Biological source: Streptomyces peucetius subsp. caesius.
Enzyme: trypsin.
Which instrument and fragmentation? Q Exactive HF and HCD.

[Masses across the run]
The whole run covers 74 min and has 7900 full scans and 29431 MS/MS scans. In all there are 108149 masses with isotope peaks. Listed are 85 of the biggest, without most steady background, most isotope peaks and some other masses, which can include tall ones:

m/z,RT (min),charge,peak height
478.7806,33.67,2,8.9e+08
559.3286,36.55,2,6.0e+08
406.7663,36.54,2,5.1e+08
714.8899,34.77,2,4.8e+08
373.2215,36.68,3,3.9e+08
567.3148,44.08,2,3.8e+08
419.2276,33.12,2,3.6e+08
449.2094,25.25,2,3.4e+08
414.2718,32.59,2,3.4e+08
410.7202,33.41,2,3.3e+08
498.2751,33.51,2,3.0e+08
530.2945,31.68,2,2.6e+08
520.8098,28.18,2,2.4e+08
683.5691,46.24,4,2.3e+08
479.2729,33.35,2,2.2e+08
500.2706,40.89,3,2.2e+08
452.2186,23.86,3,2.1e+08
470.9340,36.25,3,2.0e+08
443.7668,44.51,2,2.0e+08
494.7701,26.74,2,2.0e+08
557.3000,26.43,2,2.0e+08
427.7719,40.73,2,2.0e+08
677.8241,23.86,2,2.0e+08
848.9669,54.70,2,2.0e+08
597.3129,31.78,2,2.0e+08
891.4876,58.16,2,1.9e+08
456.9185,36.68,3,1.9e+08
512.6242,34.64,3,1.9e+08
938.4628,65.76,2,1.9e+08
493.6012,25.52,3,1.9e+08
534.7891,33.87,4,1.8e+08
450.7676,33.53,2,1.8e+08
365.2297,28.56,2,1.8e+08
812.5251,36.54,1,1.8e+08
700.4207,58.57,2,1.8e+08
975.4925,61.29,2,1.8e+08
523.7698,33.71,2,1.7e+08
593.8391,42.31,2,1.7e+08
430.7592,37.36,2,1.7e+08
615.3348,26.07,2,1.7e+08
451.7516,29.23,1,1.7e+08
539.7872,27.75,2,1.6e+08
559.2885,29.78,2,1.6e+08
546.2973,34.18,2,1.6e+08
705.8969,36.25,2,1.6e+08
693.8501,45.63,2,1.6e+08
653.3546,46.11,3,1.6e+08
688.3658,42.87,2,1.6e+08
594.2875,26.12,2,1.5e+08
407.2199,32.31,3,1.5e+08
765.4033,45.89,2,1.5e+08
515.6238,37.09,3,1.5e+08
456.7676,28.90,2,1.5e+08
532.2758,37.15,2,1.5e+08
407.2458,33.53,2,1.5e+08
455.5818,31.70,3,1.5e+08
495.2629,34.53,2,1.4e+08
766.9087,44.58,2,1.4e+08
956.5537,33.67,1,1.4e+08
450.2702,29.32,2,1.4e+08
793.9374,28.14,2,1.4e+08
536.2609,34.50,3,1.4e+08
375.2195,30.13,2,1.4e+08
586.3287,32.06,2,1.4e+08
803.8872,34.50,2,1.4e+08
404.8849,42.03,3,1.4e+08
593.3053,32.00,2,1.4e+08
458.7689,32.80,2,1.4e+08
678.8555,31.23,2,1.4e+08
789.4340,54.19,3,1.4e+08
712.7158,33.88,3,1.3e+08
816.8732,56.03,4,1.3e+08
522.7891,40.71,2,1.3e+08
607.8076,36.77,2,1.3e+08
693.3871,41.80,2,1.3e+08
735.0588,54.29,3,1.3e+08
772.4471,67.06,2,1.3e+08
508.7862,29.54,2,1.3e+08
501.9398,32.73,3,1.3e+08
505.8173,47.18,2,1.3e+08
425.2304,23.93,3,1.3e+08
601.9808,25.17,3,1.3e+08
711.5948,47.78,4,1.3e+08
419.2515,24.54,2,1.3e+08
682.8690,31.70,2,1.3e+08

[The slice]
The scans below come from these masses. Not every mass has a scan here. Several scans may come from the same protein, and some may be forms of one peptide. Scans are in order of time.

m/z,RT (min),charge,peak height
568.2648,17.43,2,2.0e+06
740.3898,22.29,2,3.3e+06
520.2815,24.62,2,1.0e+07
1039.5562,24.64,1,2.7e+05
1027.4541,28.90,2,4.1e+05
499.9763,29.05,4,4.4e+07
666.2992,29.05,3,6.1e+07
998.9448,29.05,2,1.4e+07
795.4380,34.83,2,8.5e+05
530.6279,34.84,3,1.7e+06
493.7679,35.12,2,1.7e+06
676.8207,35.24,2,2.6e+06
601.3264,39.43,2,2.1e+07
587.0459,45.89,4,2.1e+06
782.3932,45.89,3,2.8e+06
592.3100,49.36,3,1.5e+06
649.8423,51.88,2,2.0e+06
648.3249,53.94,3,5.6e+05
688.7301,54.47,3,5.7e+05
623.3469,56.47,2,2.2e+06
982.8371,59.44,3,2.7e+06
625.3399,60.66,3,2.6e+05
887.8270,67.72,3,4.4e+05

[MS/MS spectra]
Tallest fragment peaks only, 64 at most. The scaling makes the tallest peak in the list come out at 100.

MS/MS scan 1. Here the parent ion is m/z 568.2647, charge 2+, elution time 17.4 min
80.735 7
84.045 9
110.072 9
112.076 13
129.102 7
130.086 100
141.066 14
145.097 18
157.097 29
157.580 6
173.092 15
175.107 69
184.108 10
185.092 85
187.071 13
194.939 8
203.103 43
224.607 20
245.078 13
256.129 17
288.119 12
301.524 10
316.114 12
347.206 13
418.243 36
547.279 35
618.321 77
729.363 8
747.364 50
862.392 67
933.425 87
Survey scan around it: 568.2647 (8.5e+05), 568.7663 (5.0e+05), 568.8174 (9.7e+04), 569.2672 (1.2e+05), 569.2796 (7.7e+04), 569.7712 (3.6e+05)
Proposed peptide: TTADEAEATAR (0.99)
Fragment matches: 347.206 y3, 418.243 y4, 547.279 y5, 618.321 y6, 747.364 y7, 862.392 y8, 933.425 y9, 203.103 b2, 729.363 y7-H2O, 185.092 b2-H2O, 256.129 b3-H2O, 175.107 a2, 145.097 int TA-CO, 173.092 int TA, 187.071 int AD, 245.078 int DE, 288.119 int TAD, 316.114 int ADE, 84.045 imm. E-H2O

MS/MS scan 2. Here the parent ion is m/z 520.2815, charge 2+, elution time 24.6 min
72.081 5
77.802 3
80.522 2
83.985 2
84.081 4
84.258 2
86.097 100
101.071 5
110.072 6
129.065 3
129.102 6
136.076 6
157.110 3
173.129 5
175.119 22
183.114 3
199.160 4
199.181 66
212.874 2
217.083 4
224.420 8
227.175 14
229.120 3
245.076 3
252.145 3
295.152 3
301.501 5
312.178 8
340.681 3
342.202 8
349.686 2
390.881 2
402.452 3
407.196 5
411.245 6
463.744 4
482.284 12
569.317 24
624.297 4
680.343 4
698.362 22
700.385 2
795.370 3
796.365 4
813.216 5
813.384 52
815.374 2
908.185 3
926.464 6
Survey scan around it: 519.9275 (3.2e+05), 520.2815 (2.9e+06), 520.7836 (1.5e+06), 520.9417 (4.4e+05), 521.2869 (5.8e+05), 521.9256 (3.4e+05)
Proposed peptide: LLDESAVHR (0.99)
Fragment matches: 175.119 y1, 312.178 y2, 411.245 y3, 482.284 y4, 569.317 y5, 698.362 y6, 349.686 y6^2, 813.384 y7, 407.196 y7^2, 926.464 y8, 227.175 b2, 342.202 b3, 157.110 y1-H2O, 295.152 y2-NH3, 680.343 y6-H2O, 795.370 y7-H2O, 796.365 y7-NH3, 199.181 a2, 217.083 int ES, 229.120 int LD, 245.076 int DE, 72.081 imm. V, 86.097 imm. L/I, 110.072 imm. H

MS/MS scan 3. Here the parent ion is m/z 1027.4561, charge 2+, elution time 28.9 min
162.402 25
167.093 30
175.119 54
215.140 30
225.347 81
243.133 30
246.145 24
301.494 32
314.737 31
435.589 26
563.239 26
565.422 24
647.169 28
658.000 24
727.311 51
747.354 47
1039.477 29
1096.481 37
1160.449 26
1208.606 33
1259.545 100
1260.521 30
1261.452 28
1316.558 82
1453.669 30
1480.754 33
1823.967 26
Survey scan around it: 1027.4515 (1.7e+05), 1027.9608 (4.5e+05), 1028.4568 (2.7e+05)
Proposed peptide: ELATGEHGYGYEGSSFH(cam)R (0.35); or anything else (0.65)
Fragment matches: 175.119 y1, 747.354 y6, 1039.477 y8, 1096.481 y9, 1259.545 y10, 1316.558 y11, 727.311 y12^2, 243.133 b2, 215.140 a2

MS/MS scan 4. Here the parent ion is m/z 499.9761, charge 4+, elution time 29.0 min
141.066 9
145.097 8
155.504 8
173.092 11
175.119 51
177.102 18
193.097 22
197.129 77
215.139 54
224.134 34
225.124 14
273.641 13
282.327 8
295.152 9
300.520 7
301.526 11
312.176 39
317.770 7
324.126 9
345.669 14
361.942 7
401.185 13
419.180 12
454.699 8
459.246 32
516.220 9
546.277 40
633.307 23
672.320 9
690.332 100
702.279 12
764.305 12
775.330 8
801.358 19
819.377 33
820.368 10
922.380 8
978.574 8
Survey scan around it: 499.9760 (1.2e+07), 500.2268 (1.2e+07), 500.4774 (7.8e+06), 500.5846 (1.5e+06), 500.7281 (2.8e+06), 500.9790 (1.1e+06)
Proposed peptide: ELATGEHGYGYEGSSFHR (0.90)
Fragment matches: 175.119 y1, 312.176 y2, 459.246 y3, 546.277 y4, 273.641 y4^2, 633.307 y5, 690.332 y6, 345.669 y6^2, 819.377 y7, 295.152 y2-NH3, 672.320 y6-H2O, 801.358 y7-H2O, 401.185 y7-H2O^2, 225.124 b2-H2O, 215.139 a2, 145.097 int AT-CO, 173.092 int AT

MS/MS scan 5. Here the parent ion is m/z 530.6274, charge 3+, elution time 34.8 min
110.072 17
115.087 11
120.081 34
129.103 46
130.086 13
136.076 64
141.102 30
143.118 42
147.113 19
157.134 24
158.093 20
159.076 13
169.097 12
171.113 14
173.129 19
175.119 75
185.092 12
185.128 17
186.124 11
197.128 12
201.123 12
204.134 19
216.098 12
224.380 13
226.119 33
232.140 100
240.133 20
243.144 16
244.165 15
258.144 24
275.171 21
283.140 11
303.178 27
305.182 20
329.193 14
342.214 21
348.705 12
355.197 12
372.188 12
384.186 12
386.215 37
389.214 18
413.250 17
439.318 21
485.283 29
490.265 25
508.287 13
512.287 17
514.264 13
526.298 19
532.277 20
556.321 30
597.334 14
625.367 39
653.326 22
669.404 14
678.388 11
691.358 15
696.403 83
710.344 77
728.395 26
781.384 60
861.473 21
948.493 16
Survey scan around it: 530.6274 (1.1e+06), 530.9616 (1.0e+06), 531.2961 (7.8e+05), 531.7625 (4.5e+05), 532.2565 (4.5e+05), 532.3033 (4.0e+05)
Proposed peptide: NKVPSVAIAGYTNAGK (0.99)
From: GTPase HflX (hflX, A0ABY6ID03)
Fragment matches: 147.113 y1, 204.134 y2, 275.171 y3, 389.214 y4, 490.265 y5, 653.326 y6, 710.344 y7, 781.384 y8, 243.144 b2, 342.214 b3, 526.298 b5, 625.367 b6, 696.403 b7, 348.705 b7^2, 129.103 y1-H2O, 130.086 y1-NH3, 186.124 y2-H2O, 258.144 y3-NH3, 372.188 y4-NH3, 226.119 b2-NH3, 508.287 b5-H2O, 678.388 b7-H2O, 143.118 int VA-CO, 157.134 int AI-CO, 171.113 int VA, 185.092 int PS, 185.128 int AI, 197.128 int VP, 216.098 int TN, 355.197 int PSVA, 136.076 imm. Y

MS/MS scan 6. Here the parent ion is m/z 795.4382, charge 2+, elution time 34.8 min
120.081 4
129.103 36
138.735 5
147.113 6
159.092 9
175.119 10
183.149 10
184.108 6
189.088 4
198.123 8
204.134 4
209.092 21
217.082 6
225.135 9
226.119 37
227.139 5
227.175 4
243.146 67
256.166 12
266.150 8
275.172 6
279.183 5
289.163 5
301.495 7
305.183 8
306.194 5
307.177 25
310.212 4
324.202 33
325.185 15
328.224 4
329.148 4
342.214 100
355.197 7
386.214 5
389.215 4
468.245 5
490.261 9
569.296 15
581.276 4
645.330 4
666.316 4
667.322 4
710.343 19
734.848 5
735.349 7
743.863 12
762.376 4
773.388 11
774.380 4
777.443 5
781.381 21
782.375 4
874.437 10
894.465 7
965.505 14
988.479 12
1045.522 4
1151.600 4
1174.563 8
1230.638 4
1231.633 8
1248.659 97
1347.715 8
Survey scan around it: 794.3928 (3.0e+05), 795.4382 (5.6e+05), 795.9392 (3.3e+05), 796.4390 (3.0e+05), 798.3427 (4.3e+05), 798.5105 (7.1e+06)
Same neutral mass as scan 5, at another charge and at about the same time. Recurring here: scan 5's b3, y1, y2, y3, y4, y5, y7 and y8.
Proposed peptide: NKVPSVAIAGYTNAGK (0.99)
From: GTPase HflX (hflX, A0ABY6ID03)
Fragment matches: 147.113 y1, 204.134 y2, 275.172 y3, 389.215 y4, 490.261 y5, 710.343 y7, 781.381 y8, 894.465 y9, 965.505 y10, 1151.600 y12, 1248.659 y13, 1347.715 y14, 243.146 b2, 342.214 b3, 129.103 y1-H2O, 1230.638 y13-H2O, 1231.633 y13-NH3, 225.135 b2-H2O, 226.119 b2-NH3, 324.202 b3-H2O, 325.185 b3-NH3, 256.166 int AIA, 355.197 int PSVA

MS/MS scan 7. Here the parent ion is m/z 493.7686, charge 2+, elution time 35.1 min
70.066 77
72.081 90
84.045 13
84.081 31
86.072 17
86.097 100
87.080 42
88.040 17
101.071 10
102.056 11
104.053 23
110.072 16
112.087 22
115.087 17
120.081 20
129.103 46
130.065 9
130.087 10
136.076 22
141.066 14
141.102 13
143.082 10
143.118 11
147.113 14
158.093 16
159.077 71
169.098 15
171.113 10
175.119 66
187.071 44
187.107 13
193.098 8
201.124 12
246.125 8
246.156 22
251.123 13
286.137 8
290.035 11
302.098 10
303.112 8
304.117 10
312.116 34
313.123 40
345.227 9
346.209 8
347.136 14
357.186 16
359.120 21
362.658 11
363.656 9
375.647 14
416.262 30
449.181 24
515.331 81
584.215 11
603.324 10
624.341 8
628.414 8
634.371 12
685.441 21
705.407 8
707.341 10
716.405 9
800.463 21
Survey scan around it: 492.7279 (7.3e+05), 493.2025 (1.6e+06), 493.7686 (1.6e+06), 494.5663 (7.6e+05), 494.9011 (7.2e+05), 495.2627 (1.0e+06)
Proposed peptide: DADGIVAAVR (0.99)
Fragment matches: 175.119 y1, 345.227 y3, 416.262 y4, 515.331 y5, 628.414 y6, 685.441 y7, 800.463 y8, 187.071 b2, 302.098 b3, 359.120 b4, 158.093 y1-NH3, 88.040 a1, 159.077 a2, 115.087 int AA-CO, 143.082 int AA, 143.118 int GI-CO, 171.113 int GI, 72.081 imm. V, 86.097 imm. L/I, 112.087 imm. R-NH3

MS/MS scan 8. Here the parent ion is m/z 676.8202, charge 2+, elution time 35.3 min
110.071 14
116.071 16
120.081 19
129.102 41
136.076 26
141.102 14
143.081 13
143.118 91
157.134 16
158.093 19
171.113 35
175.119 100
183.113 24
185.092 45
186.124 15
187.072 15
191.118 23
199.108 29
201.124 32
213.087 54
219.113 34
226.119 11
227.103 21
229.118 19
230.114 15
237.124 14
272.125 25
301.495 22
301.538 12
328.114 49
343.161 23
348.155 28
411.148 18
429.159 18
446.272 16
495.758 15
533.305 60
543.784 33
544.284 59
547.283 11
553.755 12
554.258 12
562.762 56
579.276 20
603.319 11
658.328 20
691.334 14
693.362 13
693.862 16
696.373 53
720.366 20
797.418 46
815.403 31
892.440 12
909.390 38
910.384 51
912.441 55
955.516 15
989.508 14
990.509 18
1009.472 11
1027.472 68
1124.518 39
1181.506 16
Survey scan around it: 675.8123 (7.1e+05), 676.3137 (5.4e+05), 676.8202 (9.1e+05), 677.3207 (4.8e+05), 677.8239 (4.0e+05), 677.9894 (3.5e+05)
Proposed peptide: LDPDDTYSSALR (0.99)
Fragment matches: 175.119 y1, 446.272 y4, 533.305 y5, 696.373 y6, 797.418 y7, 912.441 y8, 1027.472 y9, 1124.518 y10, 562.762 y10^2, 229.118 b2, 158.093 y1-NH3, 553.755 y10-H2O^2, 554.258 y10-NH3^2, 201.124 a2, 328.114 int DPD, 429.159 int PDDT, 136.076 imm. Y

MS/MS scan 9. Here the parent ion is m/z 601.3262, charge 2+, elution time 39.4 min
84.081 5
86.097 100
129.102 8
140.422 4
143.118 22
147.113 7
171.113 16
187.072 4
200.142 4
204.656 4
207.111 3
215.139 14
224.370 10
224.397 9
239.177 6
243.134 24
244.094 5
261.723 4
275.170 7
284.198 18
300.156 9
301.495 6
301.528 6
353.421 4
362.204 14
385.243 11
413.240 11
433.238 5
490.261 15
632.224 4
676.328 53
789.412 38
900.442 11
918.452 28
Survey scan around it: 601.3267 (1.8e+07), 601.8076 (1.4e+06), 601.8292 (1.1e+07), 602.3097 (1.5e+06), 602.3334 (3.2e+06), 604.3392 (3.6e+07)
Proposed peptide: GLIEIGEGASGAK (0.99)
Fragment matches: 147.113 y1, 275.170 y3, 362.204 y4, 433.238 y5, 490.261 y6, 676.328 y8, 789.412 y9, 918.452 y10, 171.113 b2, 284.198 b3, 413.240 b4, 129.102 y1-H2O, 200.142 y2-H2O, 900.442 y10-H2O, 143.118 a2, 385.243 a4, 187.072 int GE, 215.139 int IE-CO, 243.134 int IE, 244.094 int GEG, 300.156 int EIG, 84.081 imm. K-NH3, 86.097 imm. L/I

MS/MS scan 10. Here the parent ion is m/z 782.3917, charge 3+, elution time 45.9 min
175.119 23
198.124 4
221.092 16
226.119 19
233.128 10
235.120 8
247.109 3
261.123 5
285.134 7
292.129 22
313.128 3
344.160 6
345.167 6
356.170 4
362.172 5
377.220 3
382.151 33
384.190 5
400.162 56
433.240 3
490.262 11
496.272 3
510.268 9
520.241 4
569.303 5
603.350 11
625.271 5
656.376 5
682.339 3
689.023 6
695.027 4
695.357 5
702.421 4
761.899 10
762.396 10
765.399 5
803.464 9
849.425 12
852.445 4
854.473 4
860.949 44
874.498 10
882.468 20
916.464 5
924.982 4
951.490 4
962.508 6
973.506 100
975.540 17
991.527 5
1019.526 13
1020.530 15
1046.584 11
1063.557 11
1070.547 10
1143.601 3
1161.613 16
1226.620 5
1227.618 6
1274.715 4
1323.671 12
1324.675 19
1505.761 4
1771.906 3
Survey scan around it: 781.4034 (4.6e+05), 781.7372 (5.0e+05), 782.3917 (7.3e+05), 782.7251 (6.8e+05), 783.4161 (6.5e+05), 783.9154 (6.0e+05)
Proposed peptide: DFHPQPTPGAARPWAFPAPER (0.90)
Fragment matches: 175.119 y1, 569.303 y5, 973.506 y8, 1070.547 y9, 1226.620 y10, 761.899 y14^2, 860.949 y16^2, 924.982 y17^2, 695.027 y19^3, 400.162 b3, 625.271 b5, 384.190 y3-NH3, 1505.761 y14-NH3, 852.445 y16-NH3^2, 916.464 y17-NH3^2, 382.151 b3-H2O, 198.124 int PQ-CO, 226.119 int PQ, 235.120 int HP, 285.134 int FH, 695.357 y19^3 isotope, 762.396 y14^2 isotope, 1227.618 y10 isotope

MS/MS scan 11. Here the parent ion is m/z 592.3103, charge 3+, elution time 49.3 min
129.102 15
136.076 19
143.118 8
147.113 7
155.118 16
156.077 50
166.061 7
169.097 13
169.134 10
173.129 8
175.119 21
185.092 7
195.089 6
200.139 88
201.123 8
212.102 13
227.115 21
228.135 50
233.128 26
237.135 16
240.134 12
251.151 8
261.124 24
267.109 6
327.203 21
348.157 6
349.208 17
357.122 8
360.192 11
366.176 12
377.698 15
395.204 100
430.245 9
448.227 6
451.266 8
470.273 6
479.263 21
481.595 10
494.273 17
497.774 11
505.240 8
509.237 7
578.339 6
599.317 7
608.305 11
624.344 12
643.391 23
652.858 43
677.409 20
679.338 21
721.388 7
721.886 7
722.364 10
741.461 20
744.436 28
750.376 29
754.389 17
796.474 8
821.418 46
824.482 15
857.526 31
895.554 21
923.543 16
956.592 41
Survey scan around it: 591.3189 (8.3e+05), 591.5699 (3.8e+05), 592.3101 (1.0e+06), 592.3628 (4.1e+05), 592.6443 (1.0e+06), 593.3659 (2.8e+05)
Proposed peptide: VHEELAAALSPYVPAAH (0.98)
From: GTPase HflX (hflX, A0ABY6ID03)
Fragment matches: 156.077 y1, 227.115 y2, 395.204 y4, 494.273 y5, 754.389 y7, 377.698 y7^2, 237.135 b2, 366.176 b3, 608.305 b5, 679.338 b6, 750.376 b7, 821.418 b8, 240.134 int PAA, 327.203 int LAAA, 348.157 int SPY, 360.192 int PYV, 509.237 int HEEL, 599.317 int PYVPAA, 136.076 imm. Y

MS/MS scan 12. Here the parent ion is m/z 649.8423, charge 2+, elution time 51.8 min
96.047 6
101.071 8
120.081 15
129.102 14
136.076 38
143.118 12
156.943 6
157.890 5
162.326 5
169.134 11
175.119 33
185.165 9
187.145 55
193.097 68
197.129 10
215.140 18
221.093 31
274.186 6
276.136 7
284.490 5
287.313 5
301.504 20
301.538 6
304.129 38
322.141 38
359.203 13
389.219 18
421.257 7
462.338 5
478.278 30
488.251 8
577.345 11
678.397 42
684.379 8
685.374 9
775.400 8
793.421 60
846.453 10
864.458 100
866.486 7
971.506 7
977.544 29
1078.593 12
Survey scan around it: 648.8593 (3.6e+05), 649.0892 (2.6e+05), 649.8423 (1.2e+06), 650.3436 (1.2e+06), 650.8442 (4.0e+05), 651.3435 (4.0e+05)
Proposed peptide: GYTLADTVGFVR (0.99)
From: GTPase HflX (hflX, A0ABY6ID03)
Fragment matches: 175.119 y1, 274.186 y2, 421.257 y3, 478.278 y4, 577.345 y5, 678.397 y6, 793.421 y7, 864.458 y8, 977.544 y9, 1078.593 y10, 221.093 b2, 322.141 b3, 846.453 y8-H2O, 304.129 b3-H2O, 488.251 b5-H2O, 193.097 a2, 187.145 int TL-CO, 197.129 int TL-H2O, 215.140 int TL, 120.081 imm. F, 136.076 imm. Y

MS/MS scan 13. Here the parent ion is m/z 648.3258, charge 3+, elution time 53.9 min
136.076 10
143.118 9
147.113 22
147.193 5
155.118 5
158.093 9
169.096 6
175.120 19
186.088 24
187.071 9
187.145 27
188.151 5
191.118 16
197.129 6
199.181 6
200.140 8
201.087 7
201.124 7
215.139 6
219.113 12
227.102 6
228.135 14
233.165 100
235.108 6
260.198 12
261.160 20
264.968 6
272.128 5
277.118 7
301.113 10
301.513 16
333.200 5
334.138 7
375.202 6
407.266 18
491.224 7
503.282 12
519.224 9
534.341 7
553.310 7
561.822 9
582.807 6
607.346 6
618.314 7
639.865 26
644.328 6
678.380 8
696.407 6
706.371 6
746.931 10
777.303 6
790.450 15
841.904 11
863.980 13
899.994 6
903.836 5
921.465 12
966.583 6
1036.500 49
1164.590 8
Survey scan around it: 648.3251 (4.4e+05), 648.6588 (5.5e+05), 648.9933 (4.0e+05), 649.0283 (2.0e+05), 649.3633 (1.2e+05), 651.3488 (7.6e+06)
Proposed peptide: FLNADFAKN(deam)GGEAAEFLK (0.99)
Fragment matches: 147.113 y1, 260.198 y2, 407.266 y3, 607.346 y5, 678.380 y6, 921.465 y9, 1036.500 y10, 1164.590 y11, 582.807 y11^2, 618.314 y12^2, 841.904 y16^2, 261.160 b2, 375.202 b3, 233.165 a2, 301.113 int NAD, 334.138 int ADF

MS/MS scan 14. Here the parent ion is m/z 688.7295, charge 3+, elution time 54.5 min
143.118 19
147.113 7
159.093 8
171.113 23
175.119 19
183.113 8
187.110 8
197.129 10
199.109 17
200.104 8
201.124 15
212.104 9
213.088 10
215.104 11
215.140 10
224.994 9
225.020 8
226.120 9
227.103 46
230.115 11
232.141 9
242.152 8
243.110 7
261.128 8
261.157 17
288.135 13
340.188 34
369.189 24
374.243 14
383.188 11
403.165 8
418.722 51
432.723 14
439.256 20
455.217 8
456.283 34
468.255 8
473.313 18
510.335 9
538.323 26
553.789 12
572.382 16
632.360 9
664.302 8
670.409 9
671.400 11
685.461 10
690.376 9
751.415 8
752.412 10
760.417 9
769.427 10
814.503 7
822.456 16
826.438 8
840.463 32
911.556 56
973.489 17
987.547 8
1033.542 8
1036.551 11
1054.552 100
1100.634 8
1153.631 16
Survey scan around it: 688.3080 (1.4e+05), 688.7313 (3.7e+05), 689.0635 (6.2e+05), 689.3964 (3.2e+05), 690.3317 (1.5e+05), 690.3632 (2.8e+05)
Proposed peptide: EVIRDVGAVDVPEIVVINK (0.99)
From: GTPase HflX (hflX, A0ABY6ID03)
Fragment matches: 147.113 y1, 261.157 y2, 374.243 y3, 473.313 y4, 572.382 y5, 685.461 y6, 814.503 y7, 911.556 y8, 456.283 y8^2, 769.427 b7, 840.463 b8, 1054.552 b10, 1153.631 b11, 690.376 b13^2, 751.415 b7-H2O, 752.412 b7-NH3, 822.456 b8-H2O, 1036.551 b10-H2O, 201.124 a2, 340.188 int PEI, 439.256 int VPEI, 538.323 int PEIVV

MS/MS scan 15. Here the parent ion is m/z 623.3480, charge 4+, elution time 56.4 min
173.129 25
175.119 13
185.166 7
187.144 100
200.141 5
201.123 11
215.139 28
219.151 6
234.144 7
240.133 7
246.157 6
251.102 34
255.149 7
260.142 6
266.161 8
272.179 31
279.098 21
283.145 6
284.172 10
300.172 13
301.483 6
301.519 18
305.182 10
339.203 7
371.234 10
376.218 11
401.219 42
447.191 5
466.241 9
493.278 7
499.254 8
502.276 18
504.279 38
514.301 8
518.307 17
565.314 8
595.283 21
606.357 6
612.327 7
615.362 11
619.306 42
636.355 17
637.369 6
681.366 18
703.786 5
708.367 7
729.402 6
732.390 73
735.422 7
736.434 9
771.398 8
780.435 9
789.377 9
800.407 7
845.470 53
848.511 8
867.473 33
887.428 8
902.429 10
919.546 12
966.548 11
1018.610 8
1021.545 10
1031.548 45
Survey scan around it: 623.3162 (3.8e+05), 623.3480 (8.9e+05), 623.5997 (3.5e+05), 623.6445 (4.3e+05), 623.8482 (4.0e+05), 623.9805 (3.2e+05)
Proposed peptide: TVAVVGTGTMGQGIAQVALVAGHPVR as its M+1 isotope (0.90)
Fragment matches: 175.119 y1, 565.314 y5, 636.355 y6, 735.422 y7, 848.511 y8, 919.546 y9, 1018.610 y10, 201.123 b2, 371.234 b4, 173.129 a2

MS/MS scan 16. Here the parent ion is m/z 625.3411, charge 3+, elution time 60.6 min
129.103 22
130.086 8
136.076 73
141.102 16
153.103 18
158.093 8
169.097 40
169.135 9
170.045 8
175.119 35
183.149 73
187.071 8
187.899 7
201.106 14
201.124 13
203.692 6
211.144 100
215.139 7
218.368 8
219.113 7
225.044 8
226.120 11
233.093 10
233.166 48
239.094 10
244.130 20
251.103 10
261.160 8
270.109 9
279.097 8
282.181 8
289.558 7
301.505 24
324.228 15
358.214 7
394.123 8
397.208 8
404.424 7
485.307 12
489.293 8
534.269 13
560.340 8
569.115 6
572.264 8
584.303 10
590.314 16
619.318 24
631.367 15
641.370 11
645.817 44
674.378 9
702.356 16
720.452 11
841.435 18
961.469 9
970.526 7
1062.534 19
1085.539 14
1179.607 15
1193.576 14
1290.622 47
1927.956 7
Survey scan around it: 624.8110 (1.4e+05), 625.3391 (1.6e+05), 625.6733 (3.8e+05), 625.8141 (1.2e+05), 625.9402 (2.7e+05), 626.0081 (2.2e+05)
Proposed peptide: FLPLLPMTSNEAAWKR (0.99)
Fragment matches: 175.119 y1, 489.293 y3, 631.367 y5, 1062.534 y9, 1193.576 y10, 1290.622 y11, 645.817 y11^2, 702.356 y12^2, 261.160 b2, 358.214 b3, 158.093 y1-NH3, 841.435 b15-H2O^2, 233.166 a2, 324.228 int LPL

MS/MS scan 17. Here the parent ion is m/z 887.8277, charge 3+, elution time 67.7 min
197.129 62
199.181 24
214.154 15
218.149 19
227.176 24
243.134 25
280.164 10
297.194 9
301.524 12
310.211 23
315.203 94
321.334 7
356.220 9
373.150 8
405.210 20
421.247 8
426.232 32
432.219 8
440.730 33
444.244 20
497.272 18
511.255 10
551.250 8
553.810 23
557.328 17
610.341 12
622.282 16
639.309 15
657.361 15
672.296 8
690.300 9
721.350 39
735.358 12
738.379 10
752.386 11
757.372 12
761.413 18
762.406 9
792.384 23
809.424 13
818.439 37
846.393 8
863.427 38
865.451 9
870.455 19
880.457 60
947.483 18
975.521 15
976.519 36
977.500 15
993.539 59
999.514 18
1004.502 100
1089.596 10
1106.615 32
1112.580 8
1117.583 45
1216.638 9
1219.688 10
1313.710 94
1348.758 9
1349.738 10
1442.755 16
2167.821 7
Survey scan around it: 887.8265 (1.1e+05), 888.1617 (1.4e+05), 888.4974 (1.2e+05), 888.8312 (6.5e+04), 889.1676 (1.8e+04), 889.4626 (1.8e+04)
Proposed peptide: QIGPENVAAIIIEPVLGEGGFIEPAK (0.99)
Fragment matches: 218.149 y2, 315.203 y3, 444.244 y4, 557.328 y5, 761.413 y7, 818.439 y8, 947.483 y9, 1004.502 y10, 1117.583 y11, 1216.638 y12, 1313.710 y13, 657.361 y13^2, 1442.755 y14, 639.309 b6, 738.379 b7, 809.424 b8, 880.457 b9, 993.539 b10, 1106.615 b11, 1219.688 b12, 1348.758 b13, 297.194 y3-H2O, 426.232 y4-H2O, 622.282 b6-NH3, 721.350 b7-NH3, 792.384 b8-NH3, 863.427 b9-NH3, 975.521 b10-H2O, 976.519 b10-NH3, 1089.596 b11-NH3, 214.154 a2, 197.129 int PV, 199.181 int II-CO, 227.176 int II, 243.134 int IE, 310.211 int PVL, 356.220 int IIE, 511.255 int PENVA

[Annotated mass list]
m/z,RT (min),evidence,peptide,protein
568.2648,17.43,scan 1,TTADEAEATAR,-
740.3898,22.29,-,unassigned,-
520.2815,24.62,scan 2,LLDESAVHR,-
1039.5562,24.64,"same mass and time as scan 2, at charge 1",LLDESAVHR,-
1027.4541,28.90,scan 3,ELATGEHGYGYEGSSFH(cam)R (only a guess),-
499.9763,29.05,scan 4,ELATGEHGYGYEGSSFHR,-
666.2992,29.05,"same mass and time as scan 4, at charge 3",ELATGEHGYGYEGSSFHR,-
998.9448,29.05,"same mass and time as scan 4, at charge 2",ELATGEHGYGYEGSSFHR,-
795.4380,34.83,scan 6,NKVPSVAIAGYTNAGK,hflX
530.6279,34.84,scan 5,NKVPSVAIAGYTNAGK,hflX
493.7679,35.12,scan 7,DADGIVAAVR,-
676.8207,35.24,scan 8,LDPDDTYSSALR,-
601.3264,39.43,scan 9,GLIEIGEGASGAK,-
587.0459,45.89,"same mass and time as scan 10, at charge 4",DFHPQPTPGAARPWAFPAPER,-
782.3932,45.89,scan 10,DFHPQPTPGAARPWAFPAPER,-
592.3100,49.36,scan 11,VHEELAAALSPYVPAAH,hflX
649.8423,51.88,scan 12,GYTLADTVGFVR,hflX
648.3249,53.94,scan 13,FLNADFAKN(deam)GGEAAEFLK,-
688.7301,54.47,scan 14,EVIRDVGAVDVPEIVVINK,hflX
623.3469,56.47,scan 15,TVAVVGTGTMGQGIAQVALVAGHPVR as its M+1 isotope,-
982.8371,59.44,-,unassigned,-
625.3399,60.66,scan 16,FLPLLPMTSNEAAWKR,-
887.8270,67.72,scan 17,QIGPENVAAIIIEPVLGEGGFIEPAK,-

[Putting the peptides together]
- Scans 5, 6, 11, 12 and 14: 4 peptides of GTPase HflX (hflX, A0ABY6ID03). These scans cover residues 272-287, 323-334, 377-395 and 480-496 of its 496 residues.